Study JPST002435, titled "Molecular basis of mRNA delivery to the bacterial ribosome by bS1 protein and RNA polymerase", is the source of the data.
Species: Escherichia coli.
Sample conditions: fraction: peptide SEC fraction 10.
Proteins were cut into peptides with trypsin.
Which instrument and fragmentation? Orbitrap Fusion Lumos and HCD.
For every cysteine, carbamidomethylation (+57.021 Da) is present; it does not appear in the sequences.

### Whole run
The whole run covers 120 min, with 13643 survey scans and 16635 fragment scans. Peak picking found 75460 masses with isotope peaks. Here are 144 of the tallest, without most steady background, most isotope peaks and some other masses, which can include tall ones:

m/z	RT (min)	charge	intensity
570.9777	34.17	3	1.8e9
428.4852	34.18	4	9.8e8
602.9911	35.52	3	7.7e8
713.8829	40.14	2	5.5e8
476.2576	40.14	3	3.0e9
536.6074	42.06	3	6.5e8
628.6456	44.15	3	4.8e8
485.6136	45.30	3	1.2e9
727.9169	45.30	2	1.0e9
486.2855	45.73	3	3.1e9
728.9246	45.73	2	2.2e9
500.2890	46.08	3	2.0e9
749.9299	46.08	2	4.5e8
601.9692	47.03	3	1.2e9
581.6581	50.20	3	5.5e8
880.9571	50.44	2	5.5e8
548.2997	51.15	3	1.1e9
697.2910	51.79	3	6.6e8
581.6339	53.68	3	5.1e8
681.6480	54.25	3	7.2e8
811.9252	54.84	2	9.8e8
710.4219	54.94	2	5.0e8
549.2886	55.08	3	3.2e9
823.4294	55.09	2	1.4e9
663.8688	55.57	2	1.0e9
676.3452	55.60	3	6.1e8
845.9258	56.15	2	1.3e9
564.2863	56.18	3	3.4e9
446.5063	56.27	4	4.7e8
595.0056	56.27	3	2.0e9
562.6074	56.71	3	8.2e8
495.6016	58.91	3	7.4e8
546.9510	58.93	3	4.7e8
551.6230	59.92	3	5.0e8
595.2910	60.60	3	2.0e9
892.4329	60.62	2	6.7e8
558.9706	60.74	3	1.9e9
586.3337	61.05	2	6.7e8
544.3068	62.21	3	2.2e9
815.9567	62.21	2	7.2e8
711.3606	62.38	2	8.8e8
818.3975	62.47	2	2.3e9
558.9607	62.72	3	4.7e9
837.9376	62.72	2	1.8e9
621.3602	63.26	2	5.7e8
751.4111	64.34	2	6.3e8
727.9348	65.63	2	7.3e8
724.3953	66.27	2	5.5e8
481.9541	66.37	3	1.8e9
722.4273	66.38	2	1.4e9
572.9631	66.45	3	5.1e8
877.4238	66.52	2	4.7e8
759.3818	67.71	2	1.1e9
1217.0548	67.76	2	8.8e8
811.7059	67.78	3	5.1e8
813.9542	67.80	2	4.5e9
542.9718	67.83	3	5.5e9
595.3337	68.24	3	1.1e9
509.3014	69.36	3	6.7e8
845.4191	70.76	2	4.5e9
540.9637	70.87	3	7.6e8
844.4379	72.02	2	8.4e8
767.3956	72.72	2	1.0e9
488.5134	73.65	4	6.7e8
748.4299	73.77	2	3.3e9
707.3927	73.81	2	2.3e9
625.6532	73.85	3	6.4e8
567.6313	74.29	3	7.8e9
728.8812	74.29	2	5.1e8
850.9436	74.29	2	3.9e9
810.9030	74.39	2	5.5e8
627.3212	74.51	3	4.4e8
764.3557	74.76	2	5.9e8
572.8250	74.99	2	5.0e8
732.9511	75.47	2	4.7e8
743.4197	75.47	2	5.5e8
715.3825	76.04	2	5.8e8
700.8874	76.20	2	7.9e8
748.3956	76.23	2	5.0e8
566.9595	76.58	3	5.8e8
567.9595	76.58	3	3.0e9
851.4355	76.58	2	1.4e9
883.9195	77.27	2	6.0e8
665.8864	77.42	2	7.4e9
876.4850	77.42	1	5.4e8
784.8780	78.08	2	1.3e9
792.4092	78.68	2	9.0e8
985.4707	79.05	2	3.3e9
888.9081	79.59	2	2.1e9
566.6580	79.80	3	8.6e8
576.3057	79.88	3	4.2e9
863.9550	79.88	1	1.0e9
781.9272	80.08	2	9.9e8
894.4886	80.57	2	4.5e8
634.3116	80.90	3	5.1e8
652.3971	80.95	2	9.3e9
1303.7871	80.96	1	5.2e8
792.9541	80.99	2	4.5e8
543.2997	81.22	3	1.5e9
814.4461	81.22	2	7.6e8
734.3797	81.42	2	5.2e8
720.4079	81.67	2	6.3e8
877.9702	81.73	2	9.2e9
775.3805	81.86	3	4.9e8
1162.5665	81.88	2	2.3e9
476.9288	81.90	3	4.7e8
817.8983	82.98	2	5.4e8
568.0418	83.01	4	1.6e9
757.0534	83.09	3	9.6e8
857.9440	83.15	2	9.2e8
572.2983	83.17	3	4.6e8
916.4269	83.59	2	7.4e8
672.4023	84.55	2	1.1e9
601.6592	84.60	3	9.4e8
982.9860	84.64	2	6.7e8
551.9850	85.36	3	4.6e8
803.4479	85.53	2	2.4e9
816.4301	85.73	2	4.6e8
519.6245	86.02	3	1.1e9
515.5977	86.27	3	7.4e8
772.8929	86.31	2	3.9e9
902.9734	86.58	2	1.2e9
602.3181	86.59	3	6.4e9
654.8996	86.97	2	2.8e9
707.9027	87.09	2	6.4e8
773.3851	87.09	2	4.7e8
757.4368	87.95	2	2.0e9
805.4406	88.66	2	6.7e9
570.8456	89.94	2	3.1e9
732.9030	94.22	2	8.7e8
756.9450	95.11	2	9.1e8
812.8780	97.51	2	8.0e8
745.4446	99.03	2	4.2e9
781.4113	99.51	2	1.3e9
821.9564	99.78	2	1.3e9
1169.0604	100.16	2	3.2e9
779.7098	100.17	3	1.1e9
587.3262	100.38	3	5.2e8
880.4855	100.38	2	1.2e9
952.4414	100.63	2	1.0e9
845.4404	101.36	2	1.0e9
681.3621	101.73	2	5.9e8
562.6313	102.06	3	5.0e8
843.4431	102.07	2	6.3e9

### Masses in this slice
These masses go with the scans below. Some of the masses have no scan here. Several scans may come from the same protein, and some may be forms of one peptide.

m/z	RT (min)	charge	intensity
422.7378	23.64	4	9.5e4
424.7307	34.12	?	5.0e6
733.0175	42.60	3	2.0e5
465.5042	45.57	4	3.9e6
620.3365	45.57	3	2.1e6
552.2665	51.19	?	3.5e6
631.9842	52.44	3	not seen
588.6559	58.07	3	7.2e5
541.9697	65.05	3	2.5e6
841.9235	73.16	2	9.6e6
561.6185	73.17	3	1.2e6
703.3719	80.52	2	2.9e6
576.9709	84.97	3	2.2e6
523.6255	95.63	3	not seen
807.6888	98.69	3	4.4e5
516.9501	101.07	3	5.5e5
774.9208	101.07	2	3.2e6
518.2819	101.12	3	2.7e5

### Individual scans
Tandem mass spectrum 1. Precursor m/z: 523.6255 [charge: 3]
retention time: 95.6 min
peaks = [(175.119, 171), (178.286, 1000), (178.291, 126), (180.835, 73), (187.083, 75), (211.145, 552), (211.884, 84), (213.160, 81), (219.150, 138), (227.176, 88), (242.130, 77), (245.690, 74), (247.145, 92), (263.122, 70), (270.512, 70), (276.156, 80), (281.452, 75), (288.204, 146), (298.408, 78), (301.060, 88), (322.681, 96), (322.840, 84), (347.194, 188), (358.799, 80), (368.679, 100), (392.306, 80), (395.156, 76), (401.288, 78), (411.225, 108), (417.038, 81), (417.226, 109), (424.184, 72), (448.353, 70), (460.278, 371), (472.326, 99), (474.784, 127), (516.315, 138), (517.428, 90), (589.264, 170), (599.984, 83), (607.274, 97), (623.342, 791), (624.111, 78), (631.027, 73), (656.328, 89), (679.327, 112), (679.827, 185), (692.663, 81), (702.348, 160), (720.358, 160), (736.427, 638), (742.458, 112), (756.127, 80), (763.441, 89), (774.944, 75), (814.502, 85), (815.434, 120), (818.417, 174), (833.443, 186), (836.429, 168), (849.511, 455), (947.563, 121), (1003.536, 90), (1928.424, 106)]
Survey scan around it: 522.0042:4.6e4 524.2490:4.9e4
Proposed peptides:
1) VFESGSILLYLAEK (99%)
Peak annotations: 276.156 y2; 347.194 y3; 460.278 y4; 623.342 y5; 736.427 y6; 849.511 y7; 247.145 b2; 607.274 b6; 720.358 b7; 833.443 b8; 516.315 y9-H2O++; 589.264 b6-H2O; 702.348 b7-H2O; 815.434 b8-H2O; 219.150 a2

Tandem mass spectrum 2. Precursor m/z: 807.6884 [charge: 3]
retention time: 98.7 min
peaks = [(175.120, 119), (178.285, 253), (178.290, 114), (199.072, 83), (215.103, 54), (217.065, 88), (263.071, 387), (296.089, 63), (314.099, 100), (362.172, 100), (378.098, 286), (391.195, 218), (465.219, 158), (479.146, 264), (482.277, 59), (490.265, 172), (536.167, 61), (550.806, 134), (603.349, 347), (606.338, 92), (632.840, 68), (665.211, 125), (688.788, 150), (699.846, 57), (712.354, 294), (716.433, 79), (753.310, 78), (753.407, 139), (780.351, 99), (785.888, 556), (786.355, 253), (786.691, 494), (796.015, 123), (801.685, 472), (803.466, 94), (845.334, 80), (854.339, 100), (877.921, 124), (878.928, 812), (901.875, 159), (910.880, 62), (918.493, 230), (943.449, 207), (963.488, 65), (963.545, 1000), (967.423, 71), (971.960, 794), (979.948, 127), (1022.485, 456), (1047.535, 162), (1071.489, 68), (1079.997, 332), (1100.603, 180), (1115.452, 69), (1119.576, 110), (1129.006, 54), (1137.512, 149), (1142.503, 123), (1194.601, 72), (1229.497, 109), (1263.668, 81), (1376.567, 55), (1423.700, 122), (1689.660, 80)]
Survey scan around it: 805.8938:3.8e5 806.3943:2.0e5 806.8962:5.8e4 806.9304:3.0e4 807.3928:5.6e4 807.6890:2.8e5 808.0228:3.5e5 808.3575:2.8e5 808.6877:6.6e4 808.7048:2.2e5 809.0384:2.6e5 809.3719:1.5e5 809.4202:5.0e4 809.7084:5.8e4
Proposed peptides:
1) M(ox)DDTGEWFCYHPLFGNFLR (99%)
Peak annotations: 175.120 y1; 606.338 y5; 753.407 y6; 963.545 y8; 482.277 y8++; 1100.603 y9; 550.806 y9++; 1263.668 y10; 1423.700 y11; 712.354 y11++; 785.888 y12++; 878.928 y13++; 943.449 y14++; 971.960 y15++; 1022.485 y16++; 1079.997 y17++; 1137.512 y18++; 263.071 b2; 378.098 b3; 479.146 b4; 536.167 b5; 665.211 b6; 1071.489 y17-NH3++; 1129.006 y18-NH3++; 199.072 b2-CH4SO; 314.099 b3-CH4SO; 1115.452 b18-NH3++; 786.355 precursor-CH4SO+++; 801.685 precursor-H2O+++; 786.691 precursor-CH4SO+++ M+1

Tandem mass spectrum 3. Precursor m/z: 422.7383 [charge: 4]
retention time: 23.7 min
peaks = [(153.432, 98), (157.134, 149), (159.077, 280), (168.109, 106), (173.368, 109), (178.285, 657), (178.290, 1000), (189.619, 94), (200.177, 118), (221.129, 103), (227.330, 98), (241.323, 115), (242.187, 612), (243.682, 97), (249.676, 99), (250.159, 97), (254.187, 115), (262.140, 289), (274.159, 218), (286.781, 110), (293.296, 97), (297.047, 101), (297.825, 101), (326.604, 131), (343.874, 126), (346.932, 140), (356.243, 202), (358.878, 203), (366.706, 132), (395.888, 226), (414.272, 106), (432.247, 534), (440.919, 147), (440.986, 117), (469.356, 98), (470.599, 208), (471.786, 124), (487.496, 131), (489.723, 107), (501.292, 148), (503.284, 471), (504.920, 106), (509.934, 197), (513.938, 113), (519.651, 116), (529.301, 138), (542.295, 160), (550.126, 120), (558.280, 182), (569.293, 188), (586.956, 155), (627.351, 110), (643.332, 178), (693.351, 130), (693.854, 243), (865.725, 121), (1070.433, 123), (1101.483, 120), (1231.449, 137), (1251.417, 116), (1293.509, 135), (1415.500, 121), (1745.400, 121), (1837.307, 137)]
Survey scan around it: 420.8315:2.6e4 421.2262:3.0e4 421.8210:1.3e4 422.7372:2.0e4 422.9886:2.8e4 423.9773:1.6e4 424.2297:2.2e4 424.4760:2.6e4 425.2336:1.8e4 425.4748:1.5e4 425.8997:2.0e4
Proposed peptides: unidentified

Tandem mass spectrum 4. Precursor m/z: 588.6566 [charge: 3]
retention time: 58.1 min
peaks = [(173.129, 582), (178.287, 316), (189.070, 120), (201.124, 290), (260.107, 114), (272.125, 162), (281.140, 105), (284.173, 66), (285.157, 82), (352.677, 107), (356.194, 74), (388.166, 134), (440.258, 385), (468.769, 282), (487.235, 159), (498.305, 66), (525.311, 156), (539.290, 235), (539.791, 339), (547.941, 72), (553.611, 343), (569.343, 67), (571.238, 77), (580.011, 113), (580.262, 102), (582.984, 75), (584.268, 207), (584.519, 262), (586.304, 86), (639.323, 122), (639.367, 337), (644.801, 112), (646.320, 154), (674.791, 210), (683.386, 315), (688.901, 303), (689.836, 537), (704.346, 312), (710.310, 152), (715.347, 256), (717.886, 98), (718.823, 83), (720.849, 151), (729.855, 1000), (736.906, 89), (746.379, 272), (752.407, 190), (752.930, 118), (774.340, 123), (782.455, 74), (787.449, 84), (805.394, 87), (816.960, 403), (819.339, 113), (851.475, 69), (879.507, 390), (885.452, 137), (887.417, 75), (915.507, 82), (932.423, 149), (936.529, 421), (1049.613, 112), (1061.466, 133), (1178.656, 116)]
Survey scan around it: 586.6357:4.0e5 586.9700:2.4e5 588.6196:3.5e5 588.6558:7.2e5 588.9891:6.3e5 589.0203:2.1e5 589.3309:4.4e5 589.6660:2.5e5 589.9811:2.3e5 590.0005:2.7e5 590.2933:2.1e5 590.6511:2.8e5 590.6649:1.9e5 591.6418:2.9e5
Proposed peptides:
1) MGAQVVELGPVNATIHK (99%)
Peak annotations: 284.173 y2; 498.305 y4; 569.343 y5; 683.386 y6; 782.455 y7; 879.507 y8; 440.258 y8++; 936.529 y9; 468.769 y9++; 1049.613 y10; 525.311 y10++; 1178.656 y11; 639.367 y12++; 688.901 y13++; 752.930 y14++; 816.960 y16++; 189.070 b2; 260.107 b3; 388.166 b4; 487.235 b5; 586.304 b6; 715.347 b7; 885.452 b9; 582.984 precursor-NH3+++; 285.157 int VNA; 356.194 int GAQV

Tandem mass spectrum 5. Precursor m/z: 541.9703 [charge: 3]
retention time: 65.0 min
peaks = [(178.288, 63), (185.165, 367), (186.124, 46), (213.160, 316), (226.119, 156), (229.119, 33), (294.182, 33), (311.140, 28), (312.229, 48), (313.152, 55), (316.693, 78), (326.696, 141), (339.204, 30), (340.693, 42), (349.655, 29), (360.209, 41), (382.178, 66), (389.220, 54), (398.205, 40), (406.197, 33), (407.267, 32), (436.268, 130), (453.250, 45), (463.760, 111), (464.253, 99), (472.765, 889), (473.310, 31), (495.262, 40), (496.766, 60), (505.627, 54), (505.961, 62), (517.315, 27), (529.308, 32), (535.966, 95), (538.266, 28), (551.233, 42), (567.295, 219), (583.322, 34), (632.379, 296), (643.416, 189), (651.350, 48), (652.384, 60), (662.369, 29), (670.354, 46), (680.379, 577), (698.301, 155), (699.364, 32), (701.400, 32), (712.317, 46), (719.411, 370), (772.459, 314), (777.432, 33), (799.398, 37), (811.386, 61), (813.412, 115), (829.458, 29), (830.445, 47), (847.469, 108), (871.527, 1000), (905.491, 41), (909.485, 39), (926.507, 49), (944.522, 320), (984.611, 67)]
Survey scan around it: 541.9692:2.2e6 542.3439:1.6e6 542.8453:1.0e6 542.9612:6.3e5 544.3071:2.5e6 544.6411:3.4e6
Proposed peptides:
1) GKFYALPQSPQLFK (99%)
Peak annotations: 294.182 y2; 407.267 y3; 632.379 y5; 316.693 y5++; 719.411 y6; 360.209 y6++; 847.469 y7; 944.522 y8; 472.765 y8++; 529.308 y9++; 186.124 b2; 567.295 b5; 680.379 b6; 340.693 b6++; 777.432 b7; 389.220 b7++; 905.491 b8; 453.250 b8++; 496.766 b9++; 517.315 y4-H2O; 701.400 y6-H2O; 829.458 y7-H2O; 830.445 y7-NH3; 926.507 y8-H2O; 463.760 y8-H2O++; 464.253 y8-NH3++; 662.369 b6-H2O; 652.384 a6; 535.966 precursor-H2O+++; 226.119 int PQ; 311.140 int FY; 313.152 int PQS; 339.204 int LPQ; 382.178 int FYA; 495.262 int FYAL; 538.266 int PQSPQ; 651.350 int PQSPQL

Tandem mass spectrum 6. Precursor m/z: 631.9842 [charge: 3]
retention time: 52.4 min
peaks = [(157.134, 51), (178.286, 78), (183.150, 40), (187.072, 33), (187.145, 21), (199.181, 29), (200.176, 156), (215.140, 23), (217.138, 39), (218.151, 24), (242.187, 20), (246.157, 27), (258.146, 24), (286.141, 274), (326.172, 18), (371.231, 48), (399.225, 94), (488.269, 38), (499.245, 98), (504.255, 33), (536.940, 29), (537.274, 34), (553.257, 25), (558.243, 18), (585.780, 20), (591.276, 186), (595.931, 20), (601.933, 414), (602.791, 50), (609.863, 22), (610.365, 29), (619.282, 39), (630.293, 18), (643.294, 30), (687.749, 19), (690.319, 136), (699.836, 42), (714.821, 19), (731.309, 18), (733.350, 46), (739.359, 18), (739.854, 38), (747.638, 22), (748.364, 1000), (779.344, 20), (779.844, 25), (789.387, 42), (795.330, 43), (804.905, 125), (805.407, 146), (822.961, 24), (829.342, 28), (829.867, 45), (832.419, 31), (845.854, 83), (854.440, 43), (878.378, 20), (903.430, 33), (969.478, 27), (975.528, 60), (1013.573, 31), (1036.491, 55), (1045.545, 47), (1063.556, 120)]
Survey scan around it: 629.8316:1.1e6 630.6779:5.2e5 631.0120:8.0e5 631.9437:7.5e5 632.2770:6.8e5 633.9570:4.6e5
Proposed peptides:
1) ADVLPLDSNHVNTE(me)EAR (45%)
2) ADVLPLDSNHVNTEE(me)AR (45%)
Localization is not certain.
Peak annotations, taking the likeliest candidate: 246.157 y2; 733.350 y6; 832.419 y7; 969.478 y8; 585.780 y10++; 643.294 y11++; 699.836 y12++; 748.364 y13++; 804.905 y14++; 536.940 y14+++; 854.440 y15++; 187.072 b2; 286.141 b3; 399.225 b4; 739.359 y13-H2O++; 739.854 y13-NH3++; 258.146 a3; 371.231 a4; 326.172 int PLD; 537.274 y14+++ M+1; 805.407 y14++ M+1

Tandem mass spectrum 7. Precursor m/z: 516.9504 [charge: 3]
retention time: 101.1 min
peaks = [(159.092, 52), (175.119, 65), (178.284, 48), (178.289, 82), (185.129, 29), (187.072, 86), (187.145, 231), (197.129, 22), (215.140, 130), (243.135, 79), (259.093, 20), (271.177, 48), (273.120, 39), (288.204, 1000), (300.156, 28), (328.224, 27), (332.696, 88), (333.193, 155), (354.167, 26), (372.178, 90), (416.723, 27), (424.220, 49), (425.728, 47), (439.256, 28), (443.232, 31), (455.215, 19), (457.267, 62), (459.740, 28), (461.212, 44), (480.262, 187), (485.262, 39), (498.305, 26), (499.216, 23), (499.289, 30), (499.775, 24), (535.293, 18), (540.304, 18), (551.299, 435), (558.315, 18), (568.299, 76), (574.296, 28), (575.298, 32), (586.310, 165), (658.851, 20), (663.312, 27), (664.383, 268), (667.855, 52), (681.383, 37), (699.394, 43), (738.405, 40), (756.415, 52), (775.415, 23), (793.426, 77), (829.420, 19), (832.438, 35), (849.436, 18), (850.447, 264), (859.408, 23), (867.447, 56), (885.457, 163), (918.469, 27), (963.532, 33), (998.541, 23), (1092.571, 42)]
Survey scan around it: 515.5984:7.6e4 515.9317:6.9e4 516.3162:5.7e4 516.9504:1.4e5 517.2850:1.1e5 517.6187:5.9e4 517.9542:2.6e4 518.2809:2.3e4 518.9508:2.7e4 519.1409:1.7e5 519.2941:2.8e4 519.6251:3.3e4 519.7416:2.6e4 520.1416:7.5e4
Proposed peptides:
1) TILEELGEIAFWK (99%)
Peak annotations: 333.193 y2; 480.262 y3; 551.299 y4; 664.383 y5; 332.696 y5++; 793.426 y6; 850.447 y7; 425.728 y7++; 963.532 y8; 1092.571 y9; 667.855 y11++; 215.140 b2; 328.224 b3; 457.267 b4; 586.310 b5; 699.394 b6; 756.415 b7; 885.457 b8; 998.541 b9; 775.415 y6-H2O; 832.438 y7-H2O; 416.723 y7-H2O++; 658.851 y11-H2O++; 197.129 b2-H2O; 439.256 b4-H2O; 568.299 b5-H2O; 681.383 b6-H2O; 738.405 b7-H2O; 867.447 b8-H2O; 187.145 a2; 558.315 a5; 185.129 int IA; 187.072 int GE; 243.135 int LE; 259.093 int EE; 300.156 int ELG; 354.167 int LEE-H2O; 372.178 int LEE; 485.262 int ILEE; 159.092 imm(W)

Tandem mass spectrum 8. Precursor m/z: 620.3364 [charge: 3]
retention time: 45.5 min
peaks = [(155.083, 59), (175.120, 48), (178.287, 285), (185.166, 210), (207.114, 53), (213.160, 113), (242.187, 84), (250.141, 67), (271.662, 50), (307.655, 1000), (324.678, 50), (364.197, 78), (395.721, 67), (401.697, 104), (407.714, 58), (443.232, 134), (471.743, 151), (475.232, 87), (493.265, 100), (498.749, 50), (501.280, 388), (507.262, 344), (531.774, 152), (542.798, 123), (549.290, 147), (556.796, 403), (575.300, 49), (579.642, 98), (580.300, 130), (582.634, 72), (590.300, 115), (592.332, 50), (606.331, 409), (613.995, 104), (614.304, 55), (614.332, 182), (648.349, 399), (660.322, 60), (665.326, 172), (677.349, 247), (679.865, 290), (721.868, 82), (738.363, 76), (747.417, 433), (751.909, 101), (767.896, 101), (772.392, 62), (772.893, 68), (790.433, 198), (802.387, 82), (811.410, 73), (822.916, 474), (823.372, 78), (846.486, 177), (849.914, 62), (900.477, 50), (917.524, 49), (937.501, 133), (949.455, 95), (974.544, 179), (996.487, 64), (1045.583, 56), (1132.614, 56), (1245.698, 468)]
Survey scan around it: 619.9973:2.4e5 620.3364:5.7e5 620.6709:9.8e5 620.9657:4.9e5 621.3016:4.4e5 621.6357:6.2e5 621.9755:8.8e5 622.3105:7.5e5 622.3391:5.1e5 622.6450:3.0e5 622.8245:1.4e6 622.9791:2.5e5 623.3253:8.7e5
Proposed peptides:
1) RRGEDISAGAVVFPAGTR (99%)
Peak annotations: 175.120 y1; 501.280 y5; 648.349 y6; 324.678 y6++; 747.417 y7; 846.486 y8; 917.524 y9; 974.544 y10; 1045.583 y11; 1132.614 y12; 1245.698 y13; 250.141 b4++; 614.304 b5; 307.655 b5++; 364.197 b6++; 407.714 b7++; 443.232 b8++; 471.743 b9++; 507.262 b10++; 556.796 b11++; 606.331 b12++; 679.865 b13++; 996.487 b10-NH3; 498.749 b10-NH3++; 614.332 precursor-H2O+++

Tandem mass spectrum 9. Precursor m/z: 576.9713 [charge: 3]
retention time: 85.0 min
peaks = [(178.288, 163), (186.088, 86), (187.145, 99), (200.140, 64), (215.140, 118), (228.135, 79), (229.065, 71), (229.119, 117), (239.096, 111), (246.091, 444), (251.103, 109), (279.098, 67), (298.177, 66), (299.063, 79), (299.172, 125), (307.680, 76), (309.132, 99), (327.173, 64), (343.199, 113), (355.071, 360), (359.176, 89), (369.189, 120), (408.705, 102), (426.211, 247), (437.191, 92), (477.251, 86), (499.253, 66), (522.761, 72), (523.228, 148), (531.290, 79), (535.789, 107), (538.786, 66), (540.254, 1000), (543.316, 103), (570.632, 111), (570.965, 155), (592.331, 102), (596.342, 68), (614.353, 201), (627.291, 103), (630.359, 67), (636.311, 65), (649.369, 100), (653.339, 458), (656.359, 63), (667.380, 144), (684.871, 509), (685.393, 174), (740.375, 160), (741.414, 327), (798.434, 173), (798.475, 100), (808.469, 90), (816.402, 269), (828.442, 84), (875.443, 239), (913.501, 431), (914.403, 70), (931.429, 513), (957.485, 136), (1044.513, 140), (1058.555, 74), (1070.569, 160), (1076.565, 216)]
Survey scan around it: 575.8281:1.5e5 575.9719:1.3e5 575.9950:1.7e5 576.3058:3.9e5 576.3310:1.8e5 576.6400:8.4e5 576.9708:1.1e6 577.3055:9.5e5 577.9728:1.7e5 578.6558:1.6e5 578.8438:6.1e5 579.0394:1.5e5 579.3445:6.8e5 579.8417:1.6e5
Proposed peptides: no peptide assigned

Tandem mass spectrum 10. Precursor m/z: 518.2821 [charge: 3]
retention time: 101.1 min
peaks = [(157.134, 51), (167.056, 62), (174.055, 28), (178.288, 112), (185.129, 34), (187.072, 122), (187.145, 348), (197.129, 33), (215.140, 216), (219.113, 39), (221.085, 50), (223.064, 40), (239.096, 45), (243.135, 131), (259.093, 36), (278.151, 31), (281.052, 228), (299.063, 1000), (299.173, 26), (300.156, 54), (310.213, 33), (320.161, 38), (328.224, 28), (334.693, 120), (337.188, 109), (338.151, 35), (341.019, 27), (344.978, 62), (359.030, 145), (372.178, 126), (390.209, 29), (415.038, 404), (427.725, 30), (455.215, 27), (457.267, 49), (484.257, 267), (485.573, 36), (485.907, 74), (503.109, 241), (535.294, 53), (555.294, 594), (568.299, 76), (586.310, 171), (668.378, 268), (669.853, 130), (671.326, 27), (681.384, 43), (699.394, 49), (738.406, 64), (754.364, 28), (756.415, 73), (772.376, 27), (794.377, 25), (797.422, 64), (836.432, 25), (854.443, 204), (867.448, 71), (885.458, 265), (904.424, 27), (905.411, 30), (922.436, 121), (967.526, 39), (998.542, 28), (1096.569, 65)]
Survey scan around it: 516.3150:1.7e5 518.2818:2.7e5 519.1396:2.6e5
Against scan 7, this peptide measures about 4.00 Da heavier. Recurring here: scan 7's b2, b3, b4, b5, b6, b7, b8 and b9. Moved by the same mass, divided by the ion's charge: scan 7's y2 to 337.188, y3 to 484.257, y4 to 555.294, y5 to 668.378, y5++ to 334.693.
Proposed peptides:
1) TILEELGEIAFW(kyn)K (90%)
Peak annotations: 337.188 y2; 484.257 y3; 555.294 y4; 278.151 y4++; 668.378 y5; 334.693 y5++; 797.422 y6; 854.443 y7; 427.725 y7++; 967.526 y8; 1096.569 y9; 669.853 y11++; 215.140 b2; 328.224 b3; 457.267 b4; 586.310 b5; 699.394 b6; 756.415 b7; 885.458 b8; 998.542 b9; 320.161 y2-NH3; 390.209 y6-H2O++; 836.432 y7-H2O; 197.129 b2-H2O; 310.213 b3-H2O; 568.299 b5-H2O; 681.384 b6-H2O; 738.406 b7-H2O; 867.448 b8-H2O; 187.145 a2; 157.134 int IA-CO; 185.129 int IA; 187.072 int GE; 219.113 int AF; 243.135 int LE; 259.093 int EE; 300.156 int ELG; 338.151 int FW(kyn); 372.178 int LEE

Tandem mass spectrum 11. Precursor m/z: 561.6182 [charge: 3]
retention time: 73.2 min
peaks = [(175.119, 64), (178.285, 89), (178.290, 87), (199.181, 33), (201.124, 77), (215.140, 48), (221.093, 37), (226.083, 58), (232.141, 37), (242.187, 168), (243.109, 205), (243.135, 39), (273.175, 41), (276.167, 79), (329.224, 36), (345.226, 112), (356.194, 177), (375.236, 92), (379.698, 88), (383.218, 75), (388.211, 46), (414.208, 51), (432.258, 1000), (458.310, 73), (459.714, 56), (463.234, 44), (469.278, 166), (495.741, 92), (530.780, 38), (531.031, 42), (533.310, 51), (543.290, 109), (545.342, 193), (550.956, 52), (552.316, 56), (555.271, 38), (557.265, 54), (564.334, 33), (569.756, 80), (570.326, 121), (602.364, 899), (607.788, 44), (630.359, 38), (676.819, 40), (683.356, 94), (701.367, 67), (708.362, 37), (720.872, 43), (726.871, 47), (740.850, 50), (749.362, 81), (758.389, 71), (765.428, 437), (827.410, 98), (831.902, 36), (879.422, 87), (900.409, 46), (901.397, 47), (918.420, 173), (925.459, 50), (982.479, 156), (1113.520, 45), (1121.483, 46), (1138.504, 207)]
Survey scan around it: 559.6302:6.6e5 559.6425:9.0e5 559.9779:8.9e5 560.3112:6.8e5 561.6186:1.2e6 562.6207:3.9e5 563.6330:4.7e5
Proposed peptides:
1) NQILTMGCYGIGVTR (99%)
Peak annotations: 175.119 y1; 276.167 y2; 375.236 y3; 432.258 y4; 545.342 y5; 273.175 y5++; 602.364 y6; 765.428 y7; 383.218 y7++; 925.459 y8; 463.234 y8++; 982.479 y9; 1113.520 y10; 557.265 y10++; 607.788 y11++; 720.872 y13++; 243.109 b2; 356.194 b3; 469.278 b4; 570.326 b5; 701.367 b6; 758.389 b7; 918.420 b8; 1138.504 b10; 226.083 b2-NH3; 552.316 b5-H2O; 683.356 b6-H2O; 900.409 b8-H2O; 901.397 b8-NH3; 1121.483 b10-NH3; 201.124 int VT; 215.140 int LT; 221.093 int YG

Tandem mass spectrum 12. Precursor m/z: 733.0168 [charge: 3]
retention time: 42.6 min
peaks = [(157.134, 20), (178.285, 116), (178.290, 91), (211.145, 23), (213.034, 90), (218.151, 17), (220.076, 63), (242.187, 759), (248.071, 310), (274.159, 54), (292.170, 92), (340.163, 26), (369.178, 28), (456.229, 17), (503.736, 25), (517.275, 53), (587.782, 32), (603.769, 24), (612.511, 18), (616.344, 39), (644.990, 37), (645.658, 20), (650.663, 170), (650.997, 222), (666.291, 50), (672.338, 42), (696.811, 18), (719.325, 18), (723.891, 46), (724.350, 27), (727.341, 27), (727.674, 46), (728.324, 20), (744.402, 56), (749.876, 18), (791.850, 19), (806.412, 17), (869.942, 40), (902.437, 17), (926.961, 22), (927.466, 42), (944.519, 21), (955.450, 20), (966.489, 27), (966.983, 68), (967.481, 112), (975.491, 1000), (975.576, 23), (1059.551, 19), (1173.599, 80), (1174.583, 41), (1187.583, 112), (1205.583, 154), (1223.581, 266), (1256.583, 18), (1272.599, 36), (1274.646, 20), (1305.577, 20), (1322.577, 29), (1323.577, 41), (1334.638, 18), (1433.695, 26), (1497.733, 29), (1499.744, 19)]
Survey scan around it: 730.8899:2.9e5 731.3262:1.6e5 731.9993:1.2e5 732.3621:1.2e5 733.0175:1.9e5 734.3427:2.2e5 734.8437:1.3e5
Proposed peptides:
1) SCPNGAISHVDDSIQVNQQK (99%)
Peak annotations: 517.275 y4; 616.344 y5; 744.402 y6; 944.519 y8; 1059.551 y9; 1174.583 y10; 1497.733 y13; 869.942 y16++; 926.961 y17++; 975.491 y18++; 650.663 y18+++; 248.071 b2; 966.489 y18-H2O++; 966.983 y18-NH3++; 220.076 a2; 727.341 precursor-NH3+++; 340.163 int PNGA; 650.997 y18+++ M+1; 727.674 precursor-NH3+++ M+1; 927.466 y17++ M+1; 967.481 y18-NH3++ M+1

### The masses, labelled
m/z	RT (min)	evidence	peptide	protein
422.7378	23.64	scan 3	no label	-
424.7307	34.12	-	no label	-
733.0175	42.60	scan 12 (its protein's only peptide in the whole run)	SCPNGAISHVDDSIQVNQQK	aegA (rests on one peptide)
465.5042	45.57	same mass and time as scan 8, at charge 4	RRGEDISAGAVVFPAGTR	moeA
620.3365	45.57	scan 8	RRGEDISAGAVVFPAGTR	moeA
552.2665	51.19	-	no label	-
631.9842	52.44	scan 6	ADVLPLDSNHVNTE(me)EAR (site uncertain)	aspS
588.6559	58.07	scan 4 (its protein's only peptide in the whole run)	MGAQVVELGPVNATIHK	dapE (rests on one peptide)
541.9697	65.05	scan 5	GKFYALPQSPQLFK	aspS
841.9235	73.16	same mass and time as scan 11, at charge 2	NQILTMGCYGIGVTR	proS
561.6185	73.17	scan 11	NQILTMGCYGIGVTR	proS
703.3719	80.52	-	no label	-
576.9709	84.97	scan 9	no label	-
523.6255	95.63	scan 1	VFESGSILLYLAEK	yghU
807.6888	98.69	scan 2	M(ox)DDTGEWFCYHPLFGNFLR	malT
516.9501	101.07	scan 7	TILEELGEIAFWK	moeA
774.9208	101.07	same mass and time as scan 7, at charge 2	TILEELGEIAFWK	moeA
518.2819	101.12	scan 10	TILEELGEIAFW(kyn)K	moeA

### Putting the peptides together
- Scans 5 and 6: 2 peptides of Aspartate--tRNA ligase (aspS, P21889). These scans cover residues 105-121 and 185-198 of its 590 residues.
- Scans 7, 8 and 10: 2 peptides of Molybdopterin molybdenumtransferase (moeA, P12281). These scans cover residues 138-155 and 263-275 of its 411 residues.